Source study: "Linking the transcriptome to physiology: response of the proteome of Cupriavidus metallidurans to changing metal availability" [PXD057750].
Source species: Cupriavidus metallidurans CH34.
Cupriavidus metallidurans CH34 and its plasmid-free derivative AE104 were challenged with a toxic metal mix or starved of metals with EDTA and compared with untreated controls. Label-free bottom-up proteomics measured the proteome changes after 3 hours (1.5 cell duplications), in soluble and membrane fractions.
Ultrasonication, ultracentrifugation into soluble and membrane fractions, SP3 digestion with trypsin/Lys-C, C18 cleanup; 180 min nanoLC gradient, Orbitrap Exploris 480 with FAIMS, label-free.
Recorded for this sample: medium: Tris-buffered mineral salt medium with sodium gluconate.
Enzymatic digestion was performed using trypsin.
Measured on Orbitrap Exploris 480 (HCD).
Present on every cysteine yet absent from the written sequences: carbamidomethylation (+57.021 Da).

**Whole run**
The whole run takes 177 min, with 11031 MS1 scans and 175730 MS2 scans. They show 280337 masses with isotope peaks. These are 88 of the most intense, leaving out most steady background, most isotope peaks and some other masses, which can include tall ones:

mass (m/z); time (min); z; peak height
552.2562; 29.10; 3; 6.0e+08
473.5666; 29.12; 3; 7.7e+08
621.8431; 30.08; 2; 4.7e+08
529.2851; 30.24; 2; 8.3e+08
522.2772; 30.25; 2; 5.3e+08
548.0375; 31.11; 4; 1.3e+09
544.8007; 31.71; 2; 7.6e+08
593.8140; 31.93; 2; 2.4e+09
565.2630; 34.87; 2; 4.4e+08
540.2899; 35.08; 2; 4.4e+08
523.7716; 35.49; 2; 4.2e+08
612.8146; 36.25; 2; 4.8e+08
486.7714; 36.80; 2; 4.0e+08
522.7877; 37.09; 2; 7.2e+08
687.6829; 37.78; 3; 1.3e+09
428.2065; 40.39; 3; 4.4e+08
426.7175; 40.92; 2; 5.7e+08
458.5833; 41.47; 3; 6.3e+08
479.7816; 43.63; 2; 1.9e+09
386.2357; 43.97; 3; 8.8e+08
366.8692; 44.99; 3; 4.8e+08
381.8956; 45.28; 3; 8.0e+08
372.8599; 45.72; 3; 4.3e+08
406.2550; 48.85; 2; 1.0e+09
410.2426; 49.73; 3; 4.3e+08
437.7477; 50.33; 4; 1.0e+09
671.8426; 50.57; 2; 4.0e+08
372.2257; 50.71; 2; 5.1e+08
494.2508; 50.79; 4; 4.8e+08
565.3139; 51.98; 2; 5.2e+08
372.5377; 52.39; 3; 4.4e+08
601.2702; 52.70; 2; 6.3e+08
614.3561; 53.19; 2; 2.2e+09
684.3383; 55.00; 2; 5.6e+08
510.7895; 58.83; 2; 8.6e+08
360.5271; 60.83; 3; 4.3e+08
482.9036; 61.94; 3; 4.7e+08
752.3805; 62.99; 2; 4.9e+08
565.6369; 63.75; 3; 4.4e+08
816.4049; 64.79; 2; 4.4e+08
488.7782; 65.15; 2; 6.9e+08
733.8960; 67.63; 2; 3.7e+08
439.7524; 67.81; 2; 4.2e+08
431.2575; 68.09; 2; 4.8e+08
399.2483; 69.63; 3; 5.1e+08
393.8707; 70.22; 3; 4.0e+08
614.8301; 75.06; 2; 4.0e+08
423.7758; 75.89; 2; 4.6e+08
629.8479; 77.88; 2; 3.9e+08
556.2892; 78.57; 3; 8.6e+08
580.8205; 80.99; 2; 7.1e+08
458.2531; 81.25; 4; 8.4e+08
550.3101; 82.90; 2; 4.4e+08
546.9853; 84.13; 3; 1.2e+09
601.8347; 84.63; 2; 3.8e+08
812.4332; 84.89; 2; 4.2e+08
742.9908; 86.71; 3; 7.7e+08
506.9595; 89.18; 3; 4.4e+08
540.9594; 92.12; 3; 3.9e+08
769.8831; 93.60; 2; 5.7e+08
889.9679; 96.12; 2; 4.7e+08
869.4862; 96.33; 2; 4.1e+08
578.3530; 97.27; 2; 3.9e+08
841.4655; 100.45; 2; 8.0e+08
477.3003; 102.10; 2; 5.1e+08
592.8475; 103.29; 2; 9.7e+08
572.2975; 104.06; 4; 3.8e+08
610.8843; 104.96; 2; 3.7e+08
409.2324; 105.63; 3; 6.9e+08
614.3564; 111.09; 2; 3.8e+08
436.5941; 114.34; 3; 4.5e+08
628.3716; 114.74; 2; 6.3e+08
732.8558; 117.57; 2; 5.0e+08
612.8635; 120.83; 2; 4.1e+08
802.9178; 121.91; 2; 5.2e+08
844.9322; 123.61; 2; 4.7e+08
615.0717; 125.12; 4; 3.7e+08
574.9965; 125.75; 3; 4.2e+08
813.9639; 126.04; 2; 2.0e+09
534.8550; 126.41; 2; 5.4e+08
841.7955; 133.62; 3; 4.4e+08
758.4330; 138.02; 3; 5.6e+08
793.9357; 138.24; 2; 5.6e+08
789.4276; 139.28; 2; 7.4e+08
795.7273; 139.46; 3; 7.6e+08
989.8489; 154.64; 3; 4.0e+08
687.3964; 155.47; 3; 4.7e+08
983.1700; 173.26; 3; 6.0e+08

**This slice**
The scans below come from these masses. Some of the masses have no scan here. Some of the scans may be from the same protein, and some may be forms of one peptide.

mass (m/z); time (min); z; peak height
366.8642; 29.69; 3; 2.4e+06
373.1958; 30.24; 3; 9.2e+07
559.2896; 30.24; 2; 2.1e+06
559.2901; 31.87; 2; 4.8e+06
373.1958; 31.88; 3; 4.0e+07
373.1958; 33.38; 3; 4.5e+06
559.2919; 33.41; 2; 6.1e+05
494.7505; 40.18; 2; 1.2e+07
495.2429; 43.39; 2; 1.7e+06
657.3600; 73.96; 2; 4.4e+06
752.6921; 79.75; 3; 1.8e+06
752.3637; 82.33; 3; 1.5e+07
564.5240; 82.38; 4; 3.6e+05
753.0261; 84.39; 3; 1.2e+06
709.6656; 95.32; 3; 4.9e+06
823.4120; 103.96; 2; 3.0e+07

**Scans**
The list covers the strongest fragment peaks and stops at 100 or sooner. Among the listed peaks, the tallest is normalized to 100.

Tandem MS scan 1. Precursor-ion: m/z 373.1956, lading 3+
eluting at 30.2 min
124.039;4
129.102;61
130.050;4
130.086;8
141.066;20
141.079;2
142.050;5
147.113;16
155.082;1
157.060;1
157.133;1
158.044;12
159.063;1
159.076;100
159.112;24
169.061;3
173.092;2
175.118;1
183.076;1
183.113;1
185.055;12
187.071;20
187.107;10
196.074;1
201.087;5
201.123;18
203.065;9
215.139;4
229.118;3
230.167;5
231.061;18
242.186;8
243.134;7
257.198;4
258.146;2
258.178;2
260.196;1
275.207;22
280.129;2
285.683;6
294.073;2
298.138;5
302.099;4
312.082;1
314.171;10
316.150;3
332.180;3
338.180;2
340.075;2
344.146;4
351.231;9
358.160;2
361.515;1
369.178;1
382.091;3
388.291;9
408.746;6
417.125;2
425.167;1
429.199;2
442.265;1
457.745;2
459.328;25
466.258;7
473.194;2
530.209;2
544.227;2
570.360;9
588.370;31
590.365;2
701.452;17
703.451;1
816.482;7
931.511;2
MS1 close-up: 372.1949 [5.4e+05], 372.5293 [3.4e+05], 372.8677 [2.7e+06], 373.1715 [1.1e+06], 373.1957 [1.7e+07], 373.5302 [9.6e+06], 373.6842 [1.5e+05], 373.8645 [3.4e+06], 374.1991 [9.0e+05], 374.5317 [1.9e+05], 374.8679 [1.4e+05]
Interpretation: DAN[Deamidated]DIEALKK (prob. 0.99)
From: Aspartate-semialdehyde dehydrogenase (asd, Q1LKH8)
Fragment ions: y1-H2O+ at 129.10, y1-NH3+ at 130.09, y1+ at 147.11, a2+ at 159.08, b2-H2O+ at 169.06, internal EA-CO at 173.09, internal EA-H2O at 183.08, b2+ at 187.07, internal EA at 201.09, internal DI-CO at 201.12, internal N[Deamidated]D-CO at 203.07, internal IE-CO at 215.14, internal DI at 229.12, y4++ at 230.17, internal N[Deamidated]D at 231.06, internal LK at 242.19, internal IE at 243.13, y2-H2O+ at 257.20, y2-NH3+ at 258.18, y2+ at 275.21, y5-H2O++ at 285.68, b3+ at 302.10, internal IEA at 314.17, internal N[Deamidated]DI at 344.15, y6++ at 351.23, internal DIE at 358.16, y3+ at 388.29, y7++ at 408.75, b4+ at 417.13, internal DIEA at 429.20, internal EALK at 442.27, y8-NH3++ at 457.75, y4+ at 459.33, y8++ at 466.26, b5+ at 530.21, y5-H2O+ at 570.36, y5+ at 588.37, y6+ at 701.45, y7+ at 816.48, y8+ at 931.51

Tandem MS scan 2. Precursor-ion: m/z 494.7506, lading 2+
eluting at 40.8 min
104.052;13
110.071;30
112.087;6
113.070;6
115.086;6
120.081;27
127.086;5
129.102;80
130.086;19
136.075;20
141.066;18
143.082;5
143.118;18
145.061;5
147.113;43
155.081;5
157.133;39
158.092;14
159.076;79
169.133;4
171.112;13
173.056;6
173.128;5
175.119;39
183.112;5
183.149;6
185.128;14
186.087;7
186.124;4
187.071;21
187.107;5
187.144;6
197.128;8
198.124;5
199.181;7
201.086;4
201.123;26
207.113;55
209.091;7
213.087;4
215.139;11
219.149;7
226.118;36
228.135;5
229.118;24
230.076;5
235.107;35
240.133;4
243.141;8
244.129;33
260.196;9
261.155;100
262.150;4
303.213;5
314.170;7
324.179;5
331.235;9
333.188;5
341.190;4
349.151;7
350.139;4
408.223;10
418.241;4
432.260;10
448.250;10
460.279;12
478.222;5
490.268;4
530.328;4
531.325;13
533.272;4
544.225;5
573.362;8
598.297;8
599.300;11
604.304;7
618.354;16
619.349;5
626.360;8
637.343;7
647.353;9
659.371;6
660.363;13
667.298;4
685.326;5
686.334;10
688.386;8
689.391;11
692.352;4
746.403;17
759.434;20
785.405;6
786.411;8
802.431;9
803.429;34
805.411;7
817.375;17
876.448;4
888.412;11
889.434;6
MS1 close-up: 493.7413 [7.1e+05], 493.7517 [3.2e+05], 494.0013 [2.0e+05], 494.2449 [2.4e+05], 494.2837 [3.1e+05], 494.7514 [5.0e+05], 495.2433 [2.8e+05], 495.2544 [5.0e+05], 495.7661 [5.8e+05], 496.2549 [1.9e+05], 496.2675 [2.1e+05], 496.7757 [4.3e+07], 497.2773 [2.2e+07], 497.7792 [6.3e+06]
Compared with scan 1, the neutral mass is about 129.08 Da lighter. The peaks in common include scan 1's b2+ and y1+. Shifted by that mass: scan 1's y8+ to 802.43 (y7+ here).
Interpretation: DANDIEALK (prob. 0.99)
From: Aspartate-semialdehyde dehydrogenase (asd, Q1LKH8)
Fragment ions: y1-H2O+ at 129.10, y1-NH3+ at 130.09, y1+ at 147.11, a2+ at 159.08, b2+ at 187.07, y2+ at 260.20, y3+ at 331.24, y4+ at 460.28, y5+ at 573.36, y6+ at 688.39, y7-NH3+ at 785.41, y7+ at 802.43

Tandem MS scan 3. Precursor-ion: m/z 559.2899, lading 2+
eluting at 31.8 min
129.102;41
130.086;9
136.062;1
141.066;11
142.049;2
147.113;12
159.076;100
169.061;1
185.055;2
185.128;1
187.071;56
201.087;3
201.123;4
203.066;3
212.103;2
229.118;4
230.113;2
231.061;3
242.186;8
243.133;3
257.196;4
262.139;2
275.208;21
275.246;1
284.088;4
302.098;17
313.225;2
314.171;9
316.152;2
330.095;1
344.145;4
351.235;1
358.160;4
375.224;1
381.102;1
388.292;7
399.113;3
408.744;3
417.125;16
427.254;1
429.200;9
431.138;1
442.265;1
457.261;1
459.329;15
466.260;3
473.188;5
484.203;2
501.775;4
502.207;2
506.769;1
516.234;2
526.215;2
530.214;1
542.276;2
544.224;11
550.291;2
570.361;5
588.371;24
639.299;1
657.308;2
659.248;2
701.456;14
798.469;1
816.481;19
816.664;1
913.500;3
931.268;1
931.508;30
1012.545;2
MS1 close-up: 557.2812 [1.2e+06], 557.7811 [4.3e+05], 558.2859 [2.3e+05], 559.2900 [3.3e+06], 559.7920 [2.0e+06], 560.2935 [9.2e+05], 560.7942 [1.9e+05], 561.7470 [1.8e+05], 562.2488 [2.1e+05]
Same neutral mass as scan 1, in a different charge state, but 2 min later. Recurring here: that scan's y4+, y5+, y6+, y6++, y7+, y7++, y8+ and y8++.
Interpretation: DAN[Deamidated]DIEALKK (prob. 0.99)
From: Aspartate-semialdehyde dehydrogenase (asd, Q1LKH8)
Fragment ions: y1-H2O+ at 129.10, y1-NH3+ at 130.09, y1+ at 147.11, a2+ at 159.08, b2-H2O+ at 169.06, internal AL at 185.13, b2+ at 187.07, internal EA at 201.09, internal DI-CO at 201.12, internal N[Deamidated]D-CO at 203.07, internal DI at 229.12, internal N[Deamidated]D at 231.06, internal LK at 242.19, internal IE at 243.13, y2-H2O+ at 257.20, y2+ at 275.21, b3-H2O+ at 284.09, b3+ at 302.10, internal ALK at 313.23, internal IEA at 314.17, internal N[Deamidated]DI at 344.15, y6++ at 351.24, internal DIE at 358.16, y3+ at 388.29, b4-H2O+ at 399.11, y7++ at 408.74, b4+ at 417.13, internal IEAL at 427.25, internal DIEA at 429.20, internal EALK at 442.27, y4+ at 459.33, y8++ at 466.26, internal N[Deamidated]DIE at 473.19, y9++ at 501.78, b5+ at 530.21, p-H2O++ at 550.29, y5-H2O+ at 570.36, y5+ at 588.37, b6+ at 659.25, y6+ at 701.46, y7-H2O+ at 798.47, y7+ at 816.48, y8-H2O+ at 913.50, y8+ at 931.51

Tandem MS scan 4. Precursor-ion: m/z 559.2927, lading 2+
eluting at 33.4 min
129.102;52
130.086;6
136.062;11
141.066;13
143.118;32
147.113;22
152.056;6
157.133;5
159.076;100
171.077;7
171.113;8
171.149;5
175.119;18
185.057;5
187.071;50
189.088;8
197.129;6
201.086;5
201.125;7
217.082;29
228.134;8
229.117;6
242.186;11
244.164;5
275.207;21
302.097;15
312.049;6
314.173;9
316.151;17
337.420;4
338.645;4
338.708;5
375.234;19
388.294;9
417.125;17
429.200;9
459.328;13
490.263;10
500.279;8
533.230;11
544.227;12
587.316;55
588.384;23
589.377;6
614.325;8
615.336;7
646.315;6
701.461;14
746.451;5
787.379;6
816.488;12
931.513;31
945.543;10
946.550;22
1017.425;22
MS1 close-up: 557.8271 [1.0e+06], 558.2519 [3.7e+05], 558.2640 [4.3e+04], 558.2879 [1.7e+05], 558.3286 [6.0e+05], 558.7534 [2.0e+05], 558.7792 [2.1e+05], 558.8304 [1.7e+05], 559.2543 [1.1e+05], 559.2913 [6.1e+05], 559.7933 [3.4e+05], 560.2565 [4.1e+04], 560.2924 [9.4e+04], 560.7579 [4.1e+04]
The same precursor as scan 3, but 2 min later. The peaks in common include that scan's b4+, y1+, y2+, y3+, y4+, y6+, y7+ and y8+.
Interpretation: DAN[Deamidated]DIEALKK (prob. 0.99)
From: Aspartate-semialdehyde dehydrogenase (asd, Q1LKH8)
Fragment ions: y1-H2O+ at 129.10, y1-NH3+ at 130.09, y1+ at 147.11, a2+ at 159.08, b2+ at 187.07, y2+ at 275.21, b3+ at 302.10, internal IEA at 314.17, y3+ at 388.29, b4+ at 417.13, internal DIEA at 429.20, y4+ at 459.33, y6+ at 701.46, y7+ at 816.49, y8+ at 931.51

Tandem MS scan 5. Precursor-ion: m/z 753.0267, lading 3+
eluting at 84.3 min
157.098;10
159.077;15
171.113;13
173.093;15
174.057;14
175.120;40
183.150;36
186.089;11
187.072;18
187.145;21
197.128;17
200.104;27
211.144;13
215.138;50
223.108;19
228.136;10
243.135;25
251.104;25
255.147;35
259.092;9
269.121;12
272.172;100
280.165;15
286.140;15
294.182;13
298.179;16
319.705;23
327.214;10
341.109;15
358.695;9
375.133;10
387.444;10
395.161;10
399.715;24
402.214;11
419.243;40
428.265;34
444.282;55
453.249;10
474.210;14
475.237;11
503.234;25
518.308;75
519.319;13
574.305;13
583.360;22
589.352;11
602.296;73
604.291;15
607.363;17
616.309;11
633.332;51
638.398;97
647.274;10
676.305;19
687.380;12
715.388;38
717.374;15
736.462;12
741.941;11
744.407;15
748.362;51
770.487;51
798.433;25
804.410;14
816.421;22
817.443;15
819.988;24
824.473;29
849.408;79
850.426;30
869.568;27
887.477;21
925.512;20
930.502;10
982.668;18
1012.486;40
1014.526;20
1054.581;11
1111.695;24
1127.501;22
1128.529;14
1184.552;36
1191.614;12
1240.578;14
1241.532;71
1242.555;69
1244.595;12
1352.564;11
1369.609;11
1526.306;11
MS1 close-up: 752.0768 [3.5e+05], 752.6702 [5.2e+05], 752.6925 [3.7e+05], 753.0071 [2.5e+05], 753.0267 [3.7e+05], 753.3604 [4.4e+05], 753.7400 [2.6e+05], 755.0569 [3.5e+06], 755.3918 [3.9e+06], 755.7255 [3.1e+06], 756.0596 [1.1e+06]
Interpretation: KCDVVLTAQGGDYTN[Deamidated]DVFPR via the M+1 peak (prob. 0.90)
From: Aspartate-semialdehyde dehydrogenase (asd, Q1LKH8)
Fragment ions: internal TA at 173.09, y1+ at 175.12, internal QG at 186.09, internal LT-CO at 187.15, internal LT-H2O at 197.13, internal AQ at 200.10, internal LT at 215.14, y2-NH3+ at 255.15, y2+ at 272.17, internal CDV at 375.13, b7-H2O++ at 399.72, y3-NH3+ at 402.21, y3+ at 419.24, b4+ at 503.23, y4+ at 518.31, a5+ at 574.31, b5+ at 602.30, y5-NH3+ at 616.31, y5+ at 633.33, y12-H2O++ at 676.31, b6+ at 715.39, y6+ at 748.36, b7-H2O+ at 798.43, b7+ at 816.42, y7+ at 849.41, b8+ at 887.48, y8+ at 1012.49, y9+ at 1127.50, p++ at 1128.53, y11+ at 1241.53, b12+ at 1244.60, y12-NH3+ at 1352.56, y12+ at 1369.61

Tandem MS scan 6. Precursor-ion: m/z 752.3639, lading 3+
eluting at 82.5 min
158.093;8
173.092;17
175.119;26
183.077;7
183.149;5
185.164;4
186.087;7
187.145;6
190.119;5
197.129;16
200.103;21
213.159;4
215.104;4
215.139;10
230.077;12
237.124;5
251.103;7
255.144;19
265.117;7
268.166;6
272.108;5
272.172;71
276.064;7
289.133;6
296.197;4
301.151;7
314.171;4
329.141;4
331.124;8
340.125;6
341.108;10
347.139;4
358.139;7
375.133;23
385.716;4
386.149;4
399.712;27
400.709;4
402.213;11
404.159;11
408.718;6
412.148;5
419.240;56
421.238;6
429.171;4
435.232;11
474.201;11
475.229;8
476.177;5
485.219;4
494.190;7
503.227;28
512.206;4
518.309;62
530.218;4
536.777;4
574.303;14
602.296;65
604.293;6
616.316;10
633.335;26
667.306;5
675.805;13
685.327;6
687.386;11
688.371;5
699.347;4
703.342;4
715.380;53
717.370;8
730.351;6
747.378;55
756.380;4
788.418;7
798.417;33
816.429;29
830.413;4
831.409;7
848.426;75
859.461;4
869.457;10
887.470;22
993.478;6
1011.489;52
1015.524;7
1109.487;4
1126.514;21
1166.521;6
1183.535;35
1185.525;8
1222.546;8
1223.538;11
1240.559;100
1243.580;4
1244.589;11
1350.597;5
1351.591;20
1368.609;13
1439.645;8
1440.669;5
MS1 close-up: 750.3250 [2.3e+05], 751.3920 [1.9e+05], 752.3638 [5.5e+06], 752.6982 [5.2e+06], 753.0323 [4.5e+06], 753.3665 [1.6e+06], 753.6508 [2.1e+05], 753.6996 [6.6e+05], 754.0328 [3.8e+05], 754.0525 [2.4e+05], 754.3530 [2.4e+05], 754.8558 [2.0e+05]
Interpretation: KCDVVLTAQGGDYTNDVFPR (prob. 0.99)
From: Aspartate-semialdehyde dehydrogenase (asd, Q1LKH8)
Fragment ions: y1-NH3+ at 158.09, internal TA at 173.09, y1+ at 175.12, internal VL-CO at 185.16, internal QG at 186.09, internal LT-CO at 187.15, internal LT-H2O at 197.13, internal AQ at 200.10, internal VL at 213.16, internal DV at 215.10, internal LT at 215.14, internal ND at 230.08, internal YT-CO at 237.12, y2-NH3+ at 255.14, internal YT at 265.12, b2-NH3+ at 272.11, y2+ at 272.17, internal CD at 276.06, b2+ at 289.13, internal TAQ at 301.15, internal DVV at 314.17, internal TND at 331.12, internal QGGD at 358.14, internal CDV at 375.13, b3-H2O+ at 386.15, b7-H2O++ at 399.71, y3-NH3+ at 402.21, b3+ at 404.16, b7++ at 408.72, y3+ at 419.24, b8-H2O++ at 435.23, internal CDVV at 474.20, a4+ at 475.23, b4-H2O+ at 485.22, internal DYTN at 494.19, b4+ at 503.23, y4+ at 518.31, b10++ at 536.78, a5+ at 574.30, b5+ at 602.30, y5+ at 633.34, y12-H2O++ at 675.81, a6+ at 687.39, b6+ at 715.38, y6-NH3+ at 730.35, y6+ at 747.38, b7-H2O+ at 798.42, b7+ at 816.43, y7-H2O+ at 830.41, y7+ at 848.43, b8-H2O+ at 869.46, b8+ at 887.47, y8-H2O+ at 993.48, y8+ at 1011.49, b9+ at 1015.52, y9-NH3+ at 1109.49, y9+ at 1126.51, y10-NH3+ at 1166.52, y10+ at 1183.54, y11-H2O+ at 1222.55, y11-NH3+ at 1223.54, y11+ at 1240.56, b12+ at 1244.59, y12-H2O+ at 1350.60, y12-NH3+ at 1351.59, y12+ at 1368.61, y13+ at 1439.65

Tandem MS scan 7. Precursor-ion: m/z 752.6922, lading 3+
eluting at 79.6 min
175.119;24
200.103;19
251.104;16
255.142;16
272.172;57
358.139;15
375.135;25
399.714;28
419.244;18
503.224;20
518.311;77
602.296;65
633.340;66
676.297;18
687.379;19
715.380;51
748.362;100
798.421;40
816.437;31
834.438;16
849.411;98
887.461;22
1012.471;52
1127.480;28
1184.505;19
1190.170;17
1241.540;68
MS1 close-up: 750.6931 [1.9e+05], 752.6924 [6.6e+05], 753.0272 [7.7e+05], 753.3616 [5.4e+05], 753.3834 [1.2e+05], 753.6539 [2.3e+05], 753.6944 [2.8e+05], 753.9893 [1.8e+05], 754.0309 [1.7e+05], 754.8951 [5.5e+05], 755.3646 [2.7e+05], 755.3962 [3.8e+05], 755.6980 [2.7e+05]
Relative to scan 6, this peptide measures about 0.98 Da heavier. The peaks in common include scan 6's b6+, b7+, b8+, y1+, y2+, y3+, y4+ and y5+. Moved by the same mass: that scan's y6+ to 748.36, y7+ to 849.41, y8+ to 1012.47, y9+ to 1127.48, y10+ to 1184.51.
Interpretation: KCDVVLTAQGGDYTN[Deamidated]DVFPR (prob. 0.99)
From: Aspartate-semialdehyde dehydrogenase (asd, Q1LKH8)
Fragment ions: y1+ at 175.12, internal AQ at 200.10, y2-NH3+ at 255.14, y2+ at 272.17, internal CDV at 375.14, b7-H2O++ at 399.71, y3+ at 419.24, b4+ at 503.22, y4+ at 518.31, b5+ at 602.30, y5+ at 633.34, y12-H2O++ at 676.30, b6+ at 715.38, y6+ at 748.36, b7-H2O+ at 798.42, b7+ at 816.44, y7+ at 849.41, b8+ at 887.46, y8+ at 1012.47, y9+ at 1127.48, y10+ at 1184.51, y11+ at 1241.54

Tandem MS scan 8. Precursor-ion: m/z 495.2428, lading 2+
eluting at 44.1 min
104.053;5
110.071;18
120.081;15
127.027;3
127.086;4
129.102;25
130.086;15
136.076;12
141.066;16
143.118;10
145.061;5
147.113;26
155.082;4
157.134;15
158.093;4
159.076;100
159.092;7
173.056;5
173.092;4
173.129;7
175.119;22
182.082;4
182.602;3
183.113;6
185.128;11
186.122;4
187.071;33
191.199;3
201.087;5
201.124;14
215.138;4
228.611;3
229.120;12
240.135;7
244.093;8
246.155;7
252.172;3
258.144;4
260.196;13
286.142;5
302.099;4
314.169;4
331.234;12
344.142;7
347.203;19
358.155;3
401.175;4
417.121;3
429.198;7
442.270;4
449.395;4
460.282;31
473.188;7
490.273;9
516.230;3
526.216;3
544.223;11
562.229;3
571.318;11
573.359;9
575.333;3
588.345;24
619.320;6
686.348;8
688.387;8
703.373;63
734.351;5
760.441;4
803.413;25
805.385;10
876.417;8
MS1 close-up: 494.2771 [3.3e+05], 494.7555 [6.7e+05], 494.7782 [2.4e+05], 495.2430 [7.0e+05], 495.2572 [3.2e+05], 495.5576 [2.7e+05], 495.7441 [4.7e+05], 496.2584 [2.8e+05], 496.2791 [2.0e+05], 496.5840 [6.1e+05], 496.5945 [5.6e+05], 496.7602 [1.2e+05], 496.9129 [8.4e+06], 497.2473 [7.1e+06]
Relative to scan 2, this peptide measures about 0.98 Da heavier. Recurring here: that scan's b2+, y1+, y2+, y3+, y5+ and y6+. Moved by the same mass: scan 2's y7+ to 803.41.
Interpretation: DAN[Deamidated]DIEALK (prob. 0.99)
From: Aspartate-semialdehyde dehydrogenase (asd, Q1LKH8)
Fragment ions: y1-H2O+ at 129.10, y1-NH3+ at 130.09, y1+ at 147.11, a2+ at 159.08, b2+ at 187.07, y2+ at 260.20, b3+ at 302.10, internal IEA at 314.17, y3+ at 331.23, b4+ at 417.12, internal DIEA at 429.20, y4-H2O+ at 442.27, internal N[Deamidated]DIE at 473.19, y5+ at 573.36, y6+ at 688.39, y7+ at 803.41

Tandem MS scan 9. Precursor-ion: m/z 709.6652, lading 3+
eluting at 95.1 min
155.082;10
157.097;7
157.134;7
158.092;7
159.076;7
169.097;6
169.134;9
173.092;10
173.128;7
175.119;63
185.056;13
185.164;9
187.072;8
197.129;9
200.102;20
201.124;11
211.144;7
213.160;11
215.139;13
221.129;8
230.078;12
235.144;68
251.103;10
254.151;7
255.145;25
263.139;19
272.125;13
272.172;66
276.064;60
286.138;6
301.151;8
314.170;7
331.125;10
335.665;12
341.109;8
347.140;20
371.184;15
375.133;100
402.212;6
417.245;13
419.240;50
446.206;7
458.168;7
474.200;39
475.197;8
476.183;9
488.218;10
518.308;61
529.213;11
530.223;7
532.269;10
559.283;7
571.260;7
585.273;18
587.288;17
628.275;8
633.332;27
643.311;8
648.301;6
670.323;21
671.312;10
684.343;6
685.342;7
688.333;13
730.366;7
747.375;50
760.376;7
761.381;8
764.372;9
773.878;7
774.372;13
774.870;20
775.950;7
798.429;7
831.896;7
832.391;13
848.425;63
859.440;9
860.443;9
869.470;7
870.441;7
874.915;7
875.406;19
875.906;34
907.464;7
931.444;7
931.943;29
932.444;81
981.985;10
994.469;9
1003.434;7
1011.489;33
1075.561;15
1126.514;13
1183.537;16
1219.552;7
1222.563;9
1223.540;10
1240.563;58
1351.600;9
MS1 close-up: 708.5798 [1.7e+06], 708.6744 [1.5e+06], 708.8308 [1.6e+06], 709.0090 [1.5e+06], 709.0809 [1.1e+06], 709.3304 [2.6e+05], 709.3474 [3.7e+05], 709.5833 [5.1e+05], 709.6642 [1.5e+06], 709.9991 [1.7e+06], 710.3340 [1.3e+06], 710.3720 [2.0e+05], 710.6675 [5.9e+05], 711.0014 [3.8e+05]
Relative to scan 6, the neutral mass is about 128.10 Da lighter. Shared peaks include that scan's y4+, y5+, y6+, y7+, y8+, y9+, y10+ and y11+. Moved by the same mass: scan 6's b3+ to 276.06 (b2+ here), b4+ to 375.13 (b3+ here), b5+ to 474.20 (b4+ here), b6+ to 587.29 (b5+ here), b7+ to 688.33 (b6+ here).
Interpretation: CDVVLTAQGGDYTNDVFPR (prob. 0.99)
From: Aspartate-semialdehyde dehydrogenase (asd, Q1LKH8)
Fragment ions: internal TA-H2O at 155.08, y1-NH3+ at 158.09, internal TA at 173.09, y1+ at 175.12, internal VL-CO at 185.16, internal LT-H2O at 197.13, internal AQ at 200.10, internal VL at 213.16, internal LT at 215.14, internal ND at 230.08, y2-NH3+ at 255.15, y2+ at 272.17, b2+ at 276.06, internal TAQ at 301.15, internal DVV at 314.17, internal TND at 331.13, a3+ at 347.14, b3+ at 375.13, y3-NH3+ at 402.21, y3+ at 419.24, a4+ at 446.21, b4+ at 474.20, y4+ at 518.31, b5+ at 587.29, y5+ at 633.33, b6-H2O+ at 670.32, b6+ at 688.33, y6+ at 747.38, y7+ at 848.43, y8-NH3+ at 994.47, y8+ at 1011.49, y9+ at 1126.51, y10+ at 1183.54, y11-NH3+ at 1223.54, y11+ at 1240.56, y12-NH3+ at 1351.60

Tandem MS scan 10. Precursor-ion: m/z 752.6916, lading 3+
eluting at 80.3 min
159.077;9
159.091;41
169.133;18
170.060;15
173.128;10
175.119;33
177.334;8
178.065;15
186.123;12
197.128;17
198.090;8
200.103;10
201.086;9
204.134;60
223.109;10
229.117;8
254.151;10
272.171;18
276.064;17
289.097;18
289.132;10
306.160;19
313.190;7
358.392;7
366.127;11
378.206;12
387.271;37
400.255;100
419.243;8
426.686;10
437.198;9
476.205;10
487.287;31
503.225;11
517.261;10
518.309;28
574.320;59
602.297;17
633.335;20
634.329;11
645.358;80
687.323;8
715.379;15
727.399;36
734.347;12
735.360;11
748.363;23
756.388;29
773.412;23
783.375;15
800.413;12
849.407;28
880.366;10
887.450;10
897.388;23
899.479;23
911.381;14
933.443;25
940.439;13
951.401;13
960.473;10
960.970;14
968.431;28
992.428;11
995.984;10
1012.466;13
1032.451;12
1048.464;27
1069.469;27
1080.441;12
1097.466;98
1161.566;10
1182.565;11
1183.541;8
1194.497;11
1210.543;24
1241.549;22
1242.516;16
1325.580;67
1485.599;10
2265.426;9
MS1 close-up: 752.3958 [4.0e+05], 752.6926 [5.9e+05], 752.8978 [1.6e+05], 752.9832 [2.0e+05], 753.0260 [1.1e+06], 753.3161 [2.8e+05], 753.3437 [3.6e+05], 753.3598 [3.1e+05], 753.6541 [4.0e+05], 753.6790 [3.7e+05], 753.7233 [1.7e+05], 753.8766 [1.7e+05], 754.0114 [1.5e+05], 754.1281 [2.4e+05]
Same precursor as scan 7. Shared peaks include that scan's y2+, y3+, y4+, y5+, y6+, y7+, y8+ and y11+.
Interpretation: KCDVVLTAQGGDYTN[Deamidated]DVFPR (prob. 0.99)
From: Aspartate-semialdehyde dehydrogenase (asd, Q1LKH8)
Fragment ions: y1+ at 175.12, y2+ at 272.17, b2+ at 289.13, y3+ at 419.24, b4+ at 503.23, y4+ at 518.31, b5+ at 602.30, y5+ at 633.34, b6+ at 715.38, y6+ at 748.36, y7+ at 849.41, y8+ at 1012.47, y11+ at 1241.55

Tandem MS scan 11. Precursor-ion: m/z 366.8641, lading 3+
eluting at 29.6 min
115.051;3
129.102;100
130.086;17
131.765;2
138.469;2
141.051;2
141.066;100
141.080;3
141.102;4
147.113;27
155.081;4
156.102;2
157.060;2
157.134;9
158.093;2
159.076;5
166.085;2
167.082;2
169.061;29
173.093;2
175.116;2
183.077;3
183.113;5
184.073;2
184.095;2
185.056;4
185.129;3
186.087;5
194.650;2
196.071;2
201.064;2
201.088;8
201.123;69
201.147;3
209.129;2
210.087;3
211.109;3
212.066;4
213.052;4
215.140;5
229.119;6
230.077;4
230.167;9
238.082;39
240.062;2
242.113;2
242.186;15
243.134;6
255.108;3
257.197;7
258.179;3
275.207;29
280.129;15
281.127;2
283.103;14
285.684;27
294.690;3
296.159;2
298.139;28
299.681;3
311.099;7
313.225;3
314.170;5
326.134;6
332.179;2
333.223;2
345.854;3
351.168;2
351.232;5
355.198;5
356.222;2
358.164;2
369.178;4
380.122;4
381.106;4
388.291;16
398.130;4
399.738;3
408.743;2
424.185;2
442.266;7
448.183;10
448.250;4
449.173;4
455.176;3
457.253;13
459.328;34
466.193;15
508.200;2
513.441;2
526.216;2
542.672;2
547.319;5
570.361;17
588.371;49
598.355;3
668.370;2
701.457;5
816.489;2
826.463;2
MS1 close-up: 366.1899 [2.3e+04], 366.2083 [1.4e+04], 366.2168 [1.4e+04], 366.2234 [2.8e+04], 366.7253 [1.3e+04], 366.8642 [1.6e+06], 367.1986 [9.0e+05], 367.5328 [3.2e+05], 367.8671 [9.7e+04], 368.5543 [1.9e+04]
Relative to scan 1, the neutral mass is about 18.99 Da lighter. The peaks in common include that scan's y3+, y4+, y4++, y5+, y6+, y6++, y7+ and y7++. Shifted by that mass: that scan's b3+ to 283.10, b4+ to 398.13.
Interpretation: D[Dehydrated]ANDIEALKK (prob. 0.85); alternatively another sequence or form (prob. 0.15)
From: Aspartate-semialdehyde dehydrogenase (asd, Q1LKH8)
Fragment ions: y1-H2O+ at 129.10, y1-NH3+ at 130.09, a2+ at 141.07, y1+ at 147.11, internal AL-CO at 157.13, internal AN-CO at 158.09, b2+ at 169.06, internal EA-CO at 173.09, internal EA-H2O at 183.08, internal AL at 185.13, internal AN at 186.09, y3++ at 194.65, internal EA at 201.09, internal DI-CO at 201.12, internal IE-CO at 215.14, internal DI at 229.12, internal ND at 230.08, y4++ at 230.17, internal LK at 242.19, internal IE at 243.13, a3+ at 255.11, y2-H2O+ at 257.20, y2-NH3+ at 258.18, y2+ at 275.21, b3+ at 283.10, y5-H2O++ at 285.68, y5++ at 294.69, internal IEA-H2O at 296.16, internal ALK at 313.23, internal IEA at 314.17, y6++ at 351.23, b4-H2O+ at 380.12, b4-NH3+ at 381.11, y3+ at 388.29, b4+ at 398.13, y7-H2O++ at 399.74, y7++ at 408.74, internal EALK at 442.27, y8-NH3++ at 457.25, y4+ at 459.33, y5-H2O+ at 570.36, y5+ at 588.37, y6+ at 701.46, y7+ at 816.49

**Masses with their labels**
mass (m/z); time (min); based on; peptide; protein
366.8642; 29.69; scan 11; D[Dehydrated]ANDIEALKK; asd
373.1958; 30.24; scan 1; DAN[Deamidated]DIEALKK; asd
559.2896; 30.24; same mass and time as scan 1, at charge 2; DAN[Deamidated]DIEALKK; asd
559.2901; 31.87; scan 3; DAN[Deamidated]DIEALKK; asd
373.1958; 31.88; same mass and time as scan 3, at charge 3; DAN[Deamidated]DIEALKK; asd
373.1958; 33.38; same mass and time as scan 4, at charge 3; DAN[Deamidated]DIEALKK; asd
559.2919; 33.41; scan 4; DAN[Deamidated]DIEALKK; asd
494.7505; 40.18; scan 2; DANDIEALK; asd
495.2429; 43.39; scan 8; DAN[Deamidated]DIEALK; asd
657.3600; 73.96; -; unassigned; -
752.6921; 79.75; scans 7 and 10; KCDVVLTAQGGDYTN[Deamidated]DVFPR; asd
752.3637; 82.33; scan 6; KCDVVLTAQGGDYTNDVFPR; asd
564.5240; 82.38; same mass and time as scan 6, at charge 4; KCDVVLTAQGGDYTNDVFPR; asd
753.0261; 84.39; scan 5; KCDVVLTAQGGDYTN[Deamidated]DVFPR via the M+1 peak; asd
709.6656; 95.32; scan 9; CDVVLTAQGGDYTNDVFPR; asd
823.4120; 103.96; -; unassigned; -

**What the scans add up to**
- Scans 1, 2, 3, 4, 5, 6, 7, 8, 9, 10 and 11: 4 peptides of Aspartate-semialdehyde dehydrogenase (asd, Q1LKH8). These scans cover residues 55-83 of its 378 residues.